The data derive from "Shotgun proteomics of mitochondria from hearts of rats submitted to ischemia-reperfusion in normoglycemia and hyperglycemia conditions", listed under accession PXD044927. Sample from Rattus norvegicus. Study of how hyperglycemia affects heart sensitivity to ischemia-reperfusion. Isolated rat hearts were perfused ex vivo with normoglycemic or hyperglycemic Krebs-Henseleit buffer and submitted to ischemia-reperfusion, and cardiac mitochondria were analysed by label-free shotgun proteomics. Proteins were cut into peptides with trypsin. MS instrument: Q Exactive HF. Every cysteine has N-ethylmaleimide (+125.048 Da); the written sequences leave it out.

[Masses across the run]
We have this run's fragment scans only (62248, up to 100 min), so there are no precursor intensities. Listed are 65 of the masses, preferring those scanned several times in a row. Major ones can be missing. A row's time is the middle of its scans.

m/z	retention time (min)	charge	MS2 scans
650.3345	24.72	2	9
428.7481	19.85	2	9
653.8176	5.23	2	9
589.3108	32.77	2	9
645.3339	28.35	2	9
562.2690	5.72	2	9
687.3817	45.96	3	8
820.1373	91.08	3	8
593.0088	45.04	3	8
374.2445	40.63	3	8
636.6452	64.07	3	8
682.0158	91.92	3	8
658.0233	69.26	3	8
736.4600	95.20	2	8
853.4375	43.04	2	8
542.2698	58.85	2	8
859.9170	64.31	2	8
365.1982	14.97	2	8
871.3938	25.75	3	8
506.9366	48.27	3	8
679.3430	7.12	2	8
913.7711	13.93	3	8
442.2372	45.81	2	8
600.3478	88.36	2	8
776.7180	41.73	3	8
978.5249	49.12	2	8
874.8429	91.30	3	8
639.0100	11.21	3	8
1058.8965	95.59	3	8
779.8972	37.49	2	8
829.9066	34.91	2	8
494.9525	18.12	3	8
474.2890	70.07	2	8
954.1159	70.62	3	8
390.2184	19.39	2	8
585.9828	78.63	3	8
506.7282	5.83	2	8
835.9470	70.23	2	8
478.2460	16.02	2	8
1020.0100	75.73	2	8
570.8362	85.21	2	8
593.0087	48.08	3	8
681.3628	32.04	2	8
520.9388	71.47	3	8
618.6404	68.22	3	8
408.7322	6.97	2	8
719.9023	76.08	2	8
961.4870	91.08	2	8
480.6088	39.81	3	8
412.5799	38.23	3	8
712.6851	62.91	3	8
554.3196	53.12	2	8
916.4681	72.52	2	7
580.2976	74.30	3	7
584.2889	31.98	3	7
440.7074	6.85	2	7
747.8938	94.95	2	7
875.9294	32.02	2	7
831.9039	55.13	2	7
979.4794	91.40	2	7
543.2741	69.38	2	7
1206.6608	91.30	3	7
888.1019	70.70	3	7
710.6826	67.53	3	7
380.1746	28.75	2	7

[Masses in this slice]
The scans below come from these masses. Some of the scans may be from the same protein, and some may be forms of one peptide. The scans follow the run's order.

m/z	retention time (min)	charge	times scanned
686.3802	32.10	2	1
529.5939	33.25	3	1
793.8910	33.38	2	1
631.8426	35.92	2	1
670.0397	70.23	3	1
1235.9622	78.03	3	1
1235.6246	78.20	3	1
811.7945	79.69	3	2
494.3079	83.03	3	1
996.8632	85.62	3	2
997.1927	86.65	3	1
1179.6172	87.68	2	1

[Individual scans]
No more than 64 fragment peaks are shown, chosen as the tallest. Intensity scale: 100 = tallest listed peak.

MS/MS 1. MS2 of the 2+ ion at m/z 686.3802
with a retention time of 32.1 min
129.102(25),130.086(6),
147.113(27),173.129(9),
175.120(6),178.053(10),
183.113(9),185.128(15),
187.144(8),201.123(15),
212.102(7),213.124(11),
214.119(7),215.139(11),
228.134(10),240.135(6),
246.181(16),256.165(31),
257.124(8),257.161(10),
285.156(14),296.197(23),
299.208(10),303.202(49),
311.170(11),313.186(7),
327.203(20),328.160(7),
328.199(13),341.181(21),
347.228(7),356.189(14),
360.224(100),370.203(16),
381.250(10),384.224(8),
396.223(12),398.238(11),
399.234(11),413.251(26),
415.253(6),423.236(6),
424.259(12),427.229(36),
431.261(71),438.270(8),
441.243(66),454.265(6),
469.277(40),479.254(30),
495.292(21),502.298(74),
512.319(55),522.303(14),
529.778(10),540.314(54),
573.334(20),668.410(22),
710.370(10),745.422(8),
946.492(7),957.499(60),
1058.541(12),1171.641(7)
Sequence: VTLTPDEEARLK 90%
Protein: L-lactate dehydrogenase A chain (Ldha, P04642)
Interpreted peaks: 957.50 (y8) | 479.25 (y8^2) | 147.11 (y1) | 129.10 (y1-18) | 296.20 (b3-18) | 201.12 (b2) | 1058.54 (y9) | 529.78 (y9^2) | 183.11 (b2-18) | 173.13 (a2) | 745.42 (y6) | 1171.64 (y10) | 415.25 (b4) | 130.09 (y1-17)

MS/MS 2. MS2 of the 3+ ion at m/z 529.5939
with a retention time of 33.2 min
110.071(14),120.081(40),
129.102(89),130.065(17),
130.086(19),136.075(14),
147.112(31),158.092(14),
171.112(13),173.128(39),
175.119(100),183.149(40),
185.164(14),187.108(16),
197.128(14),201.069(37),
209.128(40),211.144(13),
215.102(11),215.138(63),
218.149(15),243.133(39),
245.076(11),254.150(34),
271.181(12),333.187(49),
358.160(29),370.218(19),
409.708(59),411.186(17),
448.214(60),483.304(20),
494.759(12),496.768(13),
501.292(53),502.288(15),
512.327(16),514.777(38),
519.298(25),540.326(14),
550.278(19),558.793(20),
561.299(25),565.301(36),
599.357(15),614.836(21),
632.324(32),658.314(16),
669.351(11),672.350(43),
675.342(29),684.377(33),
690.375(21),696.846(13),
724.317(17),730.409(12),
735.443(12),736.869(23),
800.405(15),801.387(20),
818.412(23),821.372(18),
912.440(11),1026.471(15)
Sequence: NRVIGSGCNLDSAR 99%
Protein: L-lactate dehydrogenase A chain (Ldha, P04642)
Interpreted peaks: 175.12 (y1) | 448.21 (y4) | 333.19 (y3) | 684.38 (b7) | 675.34 (y6) | 561.30 (y5) | 736.87 (y13^2) | 483.30 (b4) | 370.22 (b3) | 512.33 (a5) | 658.31 (y6-17) | 1026.47 (b9) | 540.33 (b5) | 158.09 (y1-17) | 912.44 (b8)

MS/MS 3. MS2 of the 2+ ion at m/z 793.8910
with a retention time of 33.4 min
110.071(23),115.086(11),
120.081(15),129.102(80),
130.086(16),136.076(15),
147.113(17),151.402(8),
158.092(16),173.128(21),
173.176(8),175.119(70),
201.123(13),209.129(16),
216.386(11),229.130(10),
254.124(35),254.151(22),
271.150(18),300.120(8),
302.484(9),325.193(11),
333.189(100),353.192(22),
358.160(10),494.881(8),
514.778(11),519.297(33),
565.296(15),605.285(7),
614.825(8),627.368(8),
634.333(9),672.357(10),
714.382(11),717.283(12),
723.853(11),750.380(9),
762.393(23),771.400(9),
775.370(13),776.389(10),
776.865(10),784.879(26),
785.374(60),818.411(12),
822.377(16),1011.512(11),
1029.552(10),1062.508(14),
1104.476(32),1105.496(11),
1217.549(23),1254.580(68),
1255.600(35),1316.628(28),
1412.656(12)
Sequence: NRVIGSGCNLDSAR 90%
Protein: L-lactate dehydrogenase A chain (Ldha, P04642)
Interpreted peaks: 333.19 (y3) | 175.12 (y1) | 1254.58 (b11) | 785.37 (parent-17^2) | 254.12 (b2-17) | 1104.48 (y10) | 1316.63 (y12) | 784.88 (parent-18^2) | 1217.55 (y11) | 353.19 (b3-17) | 271.15 (b2) | 158.09 (y1-17) | 1412.66 (b13) | 229.13 (y2-17)
Apparently also in the isolation window: IEDVTPIPSDSTRR [z=2] - 358.16 (b3) | 519.30 (y4) | 818.41 (y7) | 1255.60 (b12)

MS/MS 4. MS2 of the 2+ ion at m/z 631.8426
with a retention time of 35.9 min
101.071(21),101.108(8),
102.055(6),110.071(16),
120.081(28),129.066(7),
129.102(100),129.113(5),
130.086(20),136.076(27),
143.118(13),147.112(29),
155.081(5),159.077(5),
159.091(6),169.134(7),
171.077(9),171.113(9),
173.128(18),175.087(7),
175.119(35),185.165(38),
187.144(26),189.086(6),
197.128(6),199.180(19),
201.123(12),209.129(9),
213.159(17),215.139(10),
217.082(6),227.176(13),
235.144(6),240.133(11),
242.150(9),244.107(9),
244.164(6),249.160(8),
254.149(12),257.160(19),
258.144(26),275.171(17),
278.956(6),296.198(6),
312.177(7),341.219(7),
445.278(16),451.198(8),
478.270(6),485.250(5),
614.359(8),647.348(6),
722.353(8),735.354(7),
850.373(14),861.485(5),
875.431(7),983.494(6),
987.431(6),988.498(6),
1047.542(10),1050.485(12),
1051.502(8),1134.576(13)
Sequence: KSADTLW[Oxidation]GIQK 90%
Protein: L-lactate dehydrogenase A chain (Ldha, P04642)
Interpreted peaks: 129.10 (y1-18) | 147.11 (y1) | 258.14 (y2-17) | 101.07 (imm(Q)) | 130.09 (y1-17) | 257.16 (y2-18) | 275.17 (y2) | 445.28 (y4) | 1134.58 (y10) | 1047.54 (y9) | 101.11 (a1) | 875.43 (b8) | 647.35 (y5) | 159.09 (imm(W)) | 988.50 (b9) | 861.49 (y7)

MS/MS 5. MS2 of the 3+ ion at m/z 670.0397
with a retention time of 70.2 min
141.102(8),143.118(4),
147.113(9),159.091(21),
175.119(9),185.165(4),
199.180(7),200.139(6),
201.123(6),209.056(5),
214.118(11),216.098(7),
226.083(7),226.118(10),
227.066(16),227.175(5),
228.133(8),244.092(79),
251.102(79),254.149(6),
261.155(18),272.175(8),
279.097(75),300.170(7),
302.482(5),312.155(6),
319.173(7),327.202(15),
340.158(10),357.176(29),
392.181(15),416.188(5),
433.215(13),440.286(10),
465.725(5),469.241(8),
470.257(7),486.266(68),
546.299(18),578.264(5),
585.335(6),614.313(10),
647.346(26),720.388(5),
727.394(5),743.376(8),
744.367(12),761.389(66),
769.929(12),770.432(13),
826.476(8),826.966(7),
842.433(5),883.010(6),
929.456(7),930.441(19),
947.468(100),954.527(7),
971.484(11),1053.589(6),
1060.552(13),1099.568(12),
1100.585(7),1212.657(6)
Sequence: DQLIVNLLKEEQVPQNK 99%
Protein: L-lactate dehydrogenase A chain (Ldha, P04642)
Interpreted peaks: 244.09 (b2) | 486.27 (y4) | 357.18 (b3) | 261.16 (y2) | 227.07 (b2-17) | 327.20 (internal IVN) | 770.43 (y13^2 iso1) | 769.93 (y13^2) | 1099.57 (y9) | 971.48 (y8) | 340.16 (internal PQN) | 440.29 (internal LIVN) | 147.11 (y1) | 469.24 (y4-17) | 826.48 (y14^2) | 226.08 (b2-18) | 470.26 (b4) | 216.10 (a2) | 883.01 (y15^2) | 585.34 (y5) | 1212.66 (y10) | 720.39 (y12^2) | 842.43 (y7)
Apparently also in the isolation window: DYIWNTLNSGR [z=2] - 175.12 (y1) | 279.10 (b2) | 319.17 (y3) | 392.18 (b3) | 433.22 (y4) | 546.30 (y5) | 578.26 (b4) | 647.35 (y6) | 761.39 (y7) | 947.47 (y8) | 1060.55 (y9)

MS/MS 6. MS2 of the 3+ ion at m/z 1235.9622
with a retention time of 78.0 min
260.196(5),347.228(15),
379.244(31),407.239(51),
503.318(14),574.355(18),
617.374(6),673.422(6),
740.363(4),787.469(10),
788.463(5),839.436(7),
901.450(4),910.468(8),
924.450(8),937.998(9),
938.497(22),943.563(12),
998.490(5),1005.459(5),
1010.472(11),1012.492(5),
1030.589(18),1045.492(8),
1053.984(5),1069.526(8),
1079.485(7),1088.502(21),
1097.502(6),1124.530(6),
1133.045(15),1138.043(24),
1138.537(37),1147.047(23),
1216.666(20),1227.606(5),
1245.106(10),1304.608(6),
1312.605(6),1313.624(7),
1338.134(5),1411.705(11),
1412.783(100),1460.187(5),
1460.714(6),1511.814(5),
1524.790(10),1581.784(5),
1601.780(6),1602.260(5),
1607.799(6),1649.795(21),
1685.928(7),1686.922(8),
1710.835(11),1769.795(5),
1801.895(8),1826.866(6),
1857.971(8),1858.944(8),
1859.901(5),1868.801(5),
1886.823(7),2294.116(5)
Sequence: LGVHPLSCHGWVLGEHGDSSVPVWSGVNVAGVSLK picked at isotope +1 99%
Protein: L-lactate dehydrogenase A chain (Ldha, P04642)
Interpreted peaks: 1412.78 (y14) | 407.24 (b4) | 1138.54 (b21-18^2 iso1) | 379.24 (a4) | 1138.04 (b21-18^2) | 1147.05 (b21^2) | 1649.80 (y31^2) | 1088.50 (b20-18^2) | 1216.67 (y12) | 1030.59 (y11) | 574.36 (y6) | 347.23 (y3) | 503.32 (y5) | 943.56 (y10) | 1010.47 (b18^2) | 1411.71 (b12) | 1710.84 (b15) | 1524.79 (b13) | 787.47 (y8) | 1245.11 (b23^2) | 1686.92 (y17 iso1) | 1857.97 (y19) | 1069.53 (b9) | 924.45 (b16^2) | 1685.93 (y17) | 1097.50 (b20^2) | 1312.61 (b11) | 1601.78 (b30^2) | 617.37 (b6) | 673.42 (y7) | 1338.13 (b24^2) | 1581.78 (b14) | 260.20 (y2) | 1053.98 (b19^2)

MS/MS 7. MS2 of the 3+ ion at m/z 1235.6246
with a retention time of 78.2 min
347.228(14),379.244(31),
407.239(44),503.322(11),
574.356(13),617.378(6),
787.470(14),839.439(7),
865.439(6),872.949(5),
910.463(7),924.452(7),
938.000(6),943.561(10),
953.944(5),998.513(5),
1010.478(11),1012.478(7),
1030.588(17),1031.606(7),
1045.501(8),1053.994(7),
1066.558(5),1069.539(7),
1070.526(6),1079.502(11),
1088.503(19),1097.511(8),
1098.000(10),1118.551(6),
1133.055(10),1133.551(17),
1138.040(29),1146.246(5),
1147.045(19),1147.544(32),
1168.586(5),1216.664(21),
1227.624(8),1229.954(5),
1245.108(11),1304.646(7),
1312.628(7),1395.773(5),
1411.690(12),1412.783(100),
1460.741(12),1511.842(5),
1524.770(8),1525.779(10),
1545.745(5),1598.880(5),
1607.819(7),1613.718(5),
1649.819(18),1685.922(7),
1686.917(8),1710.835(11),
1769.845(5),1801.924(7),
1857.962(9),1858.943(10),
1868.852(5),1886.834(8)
Sequence: LGVHPLSCHGWVLGEHGDSSVPVWSGVNVAGVSLK 99%
Protein: L-lactate dehydrogenase A chain (Ldha, P04642)
Interpreted peaks: 1412.78 (y14) | 407.24 (b4) | 1147.54 (b21^2 iso1) | 379.24 (a4) | 1138.04 (b21-18^2) | 1216.66 (y12) | 1147.05 (b21^2) | 1088.50 (b20-18^2) | 1649.82 (y31^2) | 1030.59 (y11) | 347.23 (y3) | 787.47 (y8) | 574.36 (y6) | 1411.69 (b12) | 503.32 (y5) | 1710.84 (b15) | 1245.11 (b23^2) | 1010.48 (b18^2) | 943.56 (y10) | 1525.78 (b13 iso1) | 1857.96 (y19) | 1524.77 (b13) | 1686.92 (y17 iso1) | 1097.51 (b20^2) | 1069.54 (b9) | 1312.63 (b11) | 924.45 (b16^2) | 1053.99 (b19^2) | 1685.92 (y17) | 617.38 (b6) | 1511.84 (y15) | 1229.95 (parent-17^3) | 1395.77 (y14-17) | 1598.88 (y16)

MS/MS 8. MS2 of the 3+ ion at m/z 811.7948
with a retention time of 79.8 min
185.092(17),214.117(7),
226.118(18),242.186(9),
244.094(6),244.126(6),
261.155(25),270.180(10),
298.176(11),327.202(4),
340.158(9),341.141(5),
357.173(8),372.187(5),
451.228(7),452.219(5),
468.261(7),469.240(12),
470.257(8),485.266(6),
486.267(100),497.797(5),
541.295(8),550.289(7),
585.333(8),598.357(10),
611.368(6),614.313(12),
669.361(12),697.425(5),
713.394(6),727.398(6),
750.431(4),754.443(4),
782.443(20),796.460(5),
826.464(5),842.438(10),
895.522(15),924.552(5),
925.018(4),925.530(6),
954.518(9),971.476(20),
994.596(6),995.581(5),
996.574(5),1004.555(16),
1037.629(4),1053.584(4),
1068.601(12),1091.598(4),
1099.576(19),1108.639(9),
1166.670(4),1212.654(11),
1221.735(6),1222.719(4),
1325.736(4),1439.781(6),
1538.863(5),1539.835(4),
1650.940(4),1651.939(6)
Against scan 5, this peptide measures about 425.27 Da heavier. Recurring here: scan 5's y2, y4, y5, y7, y8, y9, y10 and y14^2. Moved by the same mass: scan 5's b2 to 669.36 (b6 here), b3 to 782.44 (b7 here), b4 to 895.52 (b8 here).
Sequence: [Acetyl]-AALKDQLIVNLLKEEQVPQNK 99%
Protein: L-lactate dehydrogenase A chain (Ldha, P04642)
Interpreted peaks: 486.27 (y4) | 261.16 (y2) | 971.48 (y8) | 782.44 (b7) | 1099.58 (y9) | 226.12 (internal PQ) | 185.09 (b2) | 1004.56 (y17^2) | 895.52 (b8) | 469.24 (y4-17) | 669.36 (b6) | 1068.60 (y18^2) | 1212.65 (y10) | 298.18 (b3) | 270.18 (a3) | 842.44 (y7) | 1108.64 (b10) | 242.19 (internal LK) | 340.16 (internal PQN) | 357.17 (internal DQL) | 470.26 (internal DQLI) | 541.30 (b5) | 585.33 (y5) | 214.12 (internal VN) | 550.29 (y9^2) | 244.09 (internal DQ) | 1439.78 (y12) | 994.60 (b9) | 244.13 (y2-17) | 713.39 (y6) | 611.37 (b11^2) | 1651.94 (y14) | 1221.74 (b11) | 1538.86 (y13) | 497.80 (b9^2) | 796.46 (b14^2) | 826.46 (y14^2) | 372.19 (y3-17) | 327.20 (internal IVN) | 925.02 (b16^2) | 754.44 (a7) | 1325.74 (y11) | 750.43 (y19^3) | 1091.60 (b10-17)

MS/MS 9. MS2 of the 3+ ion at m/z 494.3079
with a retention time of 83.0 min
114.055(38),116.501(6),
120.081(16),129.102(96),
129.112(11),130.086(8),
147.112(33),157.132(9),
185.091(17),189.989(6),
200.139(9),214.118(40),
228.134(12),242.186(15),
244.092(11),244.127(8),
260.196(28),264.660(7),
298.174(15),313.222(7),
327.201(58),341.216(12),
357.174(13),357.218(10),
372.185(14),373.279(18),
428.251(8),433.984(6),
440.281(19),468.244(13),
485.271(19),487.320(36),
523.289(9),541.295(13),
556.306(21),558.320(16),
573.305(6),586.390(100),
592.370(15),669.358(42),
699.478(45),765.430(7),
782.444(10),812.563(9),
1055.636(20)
Against scan 8, this peptide measures about 952.46 Da lighter. The peaks in common include scan 8's b2, b3, b5, b6 and b7. Shifted by that mass: that scan's y9 to 147.11 (y1 here), y10 to 260.20 (y2 here), y11 to 373.28 (y3 here), y12 to 487.32 (y4 here), y13 to 586.39 (y5 here).
Sequence: [Acetyl]-AALKDQLIVNLLK 99%
Protein: L-lactate dehydrogenase A chain (Ldha, P04642)
Interpreted peaks: 586.39 (y5) | 129.10 (y1-18) | 327.20 (internal IVN) | 699.48 (y6) | 669.36 (b6) | 214.12 (internal VN) | 114.06 (b1) | 487.32 (y4) | 147.11 (y1) | 260.20 (y2) | 1055.64 (y9) | 485.27 (internal LKDQ) | 373.28 (y3) | 185.09 (b2) | 242.19 (y2-18) | 592.37 (y10^2) | 298.17 (b3) | 372.19 (internal KDQ) | 357.17 (internal DQL) | 541.30 (b5) | 341.22 (internal NLL) | 228.13 (internal NL) | 244.09 (internal DQ) | 782.44 (b7) | 200.14 (internal NL-28) | 812.56 (y7) | 523.29 (b5-18) | 244.13 (internal KD) | 130.09 (y1-17) | 428.25 (internal ALKD) | 313.22 (internal ALK)

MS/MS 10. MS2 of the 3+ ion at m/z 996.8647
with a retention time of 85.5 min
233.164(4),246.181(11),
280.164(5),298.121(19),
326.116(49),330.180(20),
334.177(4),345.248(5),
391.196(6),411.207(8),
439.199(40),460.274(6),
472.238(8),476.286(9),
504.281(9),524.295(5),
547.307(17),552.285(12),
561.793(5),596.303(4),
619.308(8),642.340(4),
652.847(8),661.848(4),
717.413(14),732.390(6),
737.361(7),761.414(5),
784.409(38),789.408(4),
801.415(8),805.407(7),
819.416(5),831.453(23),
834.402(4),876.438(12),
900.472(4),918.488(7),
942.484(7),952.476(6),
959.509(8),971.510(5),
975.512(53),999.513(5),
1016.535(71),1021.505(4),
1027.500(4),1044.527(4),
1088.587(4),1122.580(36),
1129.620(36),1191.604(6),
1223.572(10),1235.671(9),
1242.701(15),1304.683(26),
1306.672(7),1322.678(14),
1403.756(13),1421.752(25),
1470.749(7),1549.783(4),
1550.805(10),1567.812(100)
Sequence: GLYGIKEDVFLSVPCILGQNGISDVVK 99%
Protein: L-lactate dehydrogenase A chain (Ldha, P04642)
Interpreted peaks: 1567.81 (y14) | 1016.54 (y10) | 975.51 (b9) | 326.12 (internal PC) | 439.20 (internal PCI) | 784.41 (y14^2) | 1122.58 (b10) | 1129.62 (y11) | 1304.68 (b12-18) | 1421.75 (b13) | 831.45 (y8) | 298.12 (internal PC-28) | 547.31 (y5) | 1242.70 (y12) | 1322.68 (b12) | 717.41 (y7) | 1403.76 (b13-18) | 876.44 (b8) | 552.29 (internal PCIL) | 246.18 (y2) | 1235.67 (b11) | 504.28 (b5) | 476.29 (a5) | 652.85 (b12-18^2) | 472.24 (internal KEDV) | 959.51 (y9) | 737.36 (internal PCILGQ) | 1470.75 (y13) | 942.48 (y9-17) | 391.20 (b4) | 460.27 (y4) | 999.51 (y10-17) | 345.25 (y3) | 561.79 (b10^2) | 761.41 (b7) | 1549.78 (y14-18) | 661.85 (b12^2) | 334.18 (b3)

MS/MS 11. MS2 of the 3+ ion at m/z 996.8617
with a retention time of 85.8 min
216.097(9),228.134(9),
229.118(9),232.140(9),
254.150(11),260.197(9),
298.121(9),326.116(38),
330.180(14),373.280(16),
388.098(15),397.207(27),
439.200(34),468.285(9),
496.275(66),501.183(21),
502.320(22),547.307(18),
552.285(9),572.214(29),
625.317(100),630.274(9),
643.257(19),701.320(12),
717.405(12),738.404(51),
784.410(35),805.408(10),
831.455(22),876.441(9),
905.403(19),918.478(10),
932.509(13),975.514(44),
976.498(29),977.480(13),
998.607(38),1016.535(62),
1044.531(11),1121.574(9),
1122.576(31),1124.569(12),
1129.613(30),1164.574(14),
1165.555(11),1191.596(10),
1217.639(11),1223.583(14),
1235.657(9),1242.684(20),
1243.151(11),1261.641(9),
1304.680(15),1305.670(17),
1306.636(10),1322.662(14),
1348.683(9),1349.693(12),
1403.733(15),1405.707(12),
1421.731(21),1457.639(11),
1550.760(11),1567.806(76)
Same precursor as scan 10 and at about the same time. The peaks in common include that scan's y5, y7, y8, y10, y11, y12, y14 and y14^2.
Sequence: GLYGIKEDVFLSVPCILGQNGISDVVK 99%
Protein: L-lactate dehydrogenase A chain (Ldha, P04642)
Interpreted peaks: 1567.81 (y14) | 1016.54 (y10) | 975.51 (b9) | 784.41 (y14^2) | 439.20 (internal PCI) | 1122.58 (b10) | 1129.61 (y11) | 831.46 (y8) | 1421.73 (b26^2) | 1242.68 (y12) | 547.31 (y5) | 1305.67 (b12-17) | 1403.73 (b13-18) | 1304.68 (b12-18) | 1322.66 (b24^2) | 717.41 (y7) | 1243.15 (y22^2) | 1217.64 (b11-18) | 1550.76 (y14-17) | 876.44 (b8) | 1235.66 (b11) | 552.29 (internal PCIL)

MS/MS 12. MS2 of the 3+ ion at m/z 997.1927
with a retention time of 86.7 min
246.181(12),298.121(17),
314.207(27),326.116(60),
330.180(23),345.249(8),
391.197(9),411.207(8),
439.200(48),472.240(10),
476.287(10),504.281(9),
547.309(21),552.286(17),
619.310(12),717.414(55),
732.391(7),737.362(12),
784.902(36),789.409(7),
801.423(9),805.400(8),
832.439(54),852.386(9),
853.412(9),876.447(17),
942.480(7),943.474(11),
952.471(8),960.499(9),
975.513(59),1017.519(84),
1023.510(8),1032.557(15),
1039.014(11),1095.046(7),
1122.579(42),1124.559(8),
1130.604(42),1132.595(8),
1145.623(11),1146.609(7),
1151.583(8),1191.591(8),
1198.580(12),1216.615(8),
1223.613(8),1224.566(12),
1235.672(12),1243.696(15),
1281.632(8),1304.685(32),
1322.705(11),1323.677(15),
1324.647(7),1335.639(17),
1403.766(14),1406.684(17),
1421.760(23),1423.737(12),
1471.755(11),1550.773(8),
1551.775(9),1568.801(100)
Relative to scan 10, the neutral mass is about 0.98 Da heavier. Recurring here: that scan's b10, b11, b12, b13, y2, y3, y5 and y7. Shifted by that mass: that scan's y8 to 832.44, y9 to 960.50, y10 to 1017.52, y11 to 1130.60, y12 to 1243.70.
Sequence: GLYGIKEDVFLSVPCILGQN[Deamidated]GISDVVK 99%
Protein: L-lactate dehydrogenase A chain (Ldha, P04642)
Interpreted peaks: 1568.80 (y14) | 1017.52 (y10) | 326.12 (internal PC) | 975.51 (b9) | 717.41 (y7) | 832.44 (y8) | 439.20 (internal PCI) | 1122.58 (b10) | 1130.60 (y11) | 784.90 (y14^2) | 1304.69 (b12-18) | 1421.76 (b13) | 547.31 (y5) | 876.45 (b8) | 552.29 (internal PCIL) | 298.12 (internal PC-28) | 1243.70 (y12) | 1403.77 (b13-18) | 1235.67 (b11) | 737.36 (internal PCILGQ) | 246.18 (y2) | 943.47 (y9-17) | 1322.71 (b12) | 1471.76 (y13) | 472.24 (y9-17^2) | 476.29 (a5) | 391.20 (b4) | 1551.78 (y14-17) | 960.50 (y9) | 504.28 (b5) | 1550.77 (y14-18) | 345.25 (y3) | 942.48 (y9-18)

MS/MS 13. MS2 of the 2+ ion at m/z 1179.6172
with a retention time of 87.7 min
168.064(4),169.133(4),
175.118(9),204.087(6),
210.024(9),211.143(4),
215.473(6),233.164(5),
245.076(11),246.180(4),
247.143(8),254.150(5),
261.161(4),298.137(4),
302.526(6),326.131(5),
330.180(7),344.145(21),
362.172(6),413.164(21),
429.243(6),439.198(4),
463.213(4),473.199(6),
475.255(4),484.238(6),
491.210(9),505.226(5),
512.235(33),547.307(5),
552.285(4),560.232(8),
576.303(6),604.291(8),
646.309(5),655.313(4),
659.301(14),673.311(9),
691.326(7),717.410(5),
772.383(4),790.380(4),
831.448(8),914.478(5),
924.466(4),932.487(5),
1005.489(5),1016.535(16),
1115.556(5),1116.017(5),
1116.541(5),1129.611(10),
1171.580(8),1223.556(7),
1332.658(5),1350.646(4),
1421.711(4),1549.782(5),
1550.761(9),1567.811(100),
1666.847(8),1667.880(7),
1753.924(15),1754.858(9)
Sequence: EDVFLSVPCILGQNGISDVVK picked at isotope +1 99%
Protein: L-lactate dehydrogenase A chain (Ldha, P04642)
Interpreted peaks: 1567.81 (y14) | 344.15 (b3) | 1016.54 (y10) | 1753.92 (y16) | 245.08 (b2) | 1129.61 (y11) | 673.31 (b6-18) | 491.21 (b4) | 1550.76 (y14-17) | 247.14 (internal VF) | 604.29 (b5) | 831.45 (y8) | 1666.85 (y15) | 691.33 (b6) | 576.30 (a5) | 362.17 (internal DVF) | 473.20 (b4-18) | 547.31 (y5) | 1549.78 (y14-18) | 233.16 (internal FL-28) | 717.41 (y7) | 326.13 (b3-18) | 790.38 (b7) | 439.20 (internal PCI) | 772.38 (b7-18) | 261.16 (internal FL) | 552.29 (internal PCIL) | 475.26 (internal DVFL) | 463.21 (a4) | 246.18 (y2)

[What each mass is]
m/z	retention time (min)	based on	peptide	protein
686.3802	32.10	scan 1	VTLTPDEEARLK	Ldha
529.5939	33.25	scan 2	NRVIGSGCNLDSAR	Ldha
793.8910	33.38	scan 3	NRVIGSGCNLDSAR	Ldha
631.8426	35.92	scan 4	KSADTLW[Oxidation]GIQK	Ldha
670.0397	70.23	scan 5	DQLIVNLLKEEQVPQNK	Ldha
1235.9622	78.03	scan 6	LGVHPLSCHGWVLGEHGDSSVPVWSGVNVAGVSLK picked at isotope +1	Ldha
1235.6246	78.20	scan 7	LGVHPLSCHGWVLGEHGDSSVPVWSGVNVAGVSLK	Ldha
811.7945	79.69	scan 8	[Acetyl]-AALKDQLIVNLLKEEQVPQNK	Ldha
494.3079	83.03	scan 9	[Acetyl]-AALKDQLIVNLLK	Ldha
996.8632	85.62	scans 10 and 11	GLYGIKEDVFLSVPCILGQNGISDVVK	Ldha
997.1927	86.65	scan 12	GLYGIKEDVFLSVPCILGQN[Deamidated]GISDVVK	Ldha
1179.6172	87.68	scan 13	EDVFLSVPCILGQNGISDVVK picked at isotope +1	Ldha

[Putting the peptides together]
- Scans 1, 2, 3, 4, 5, 6, 7, 8, 9, 10, 11, 12 and 13: 9 peptides of L-lactate dehydrogenase A chain (Ldha, P04642). These scans cover residues 2-22, 156-169, 178-212 and 279-328 of its 332 residues.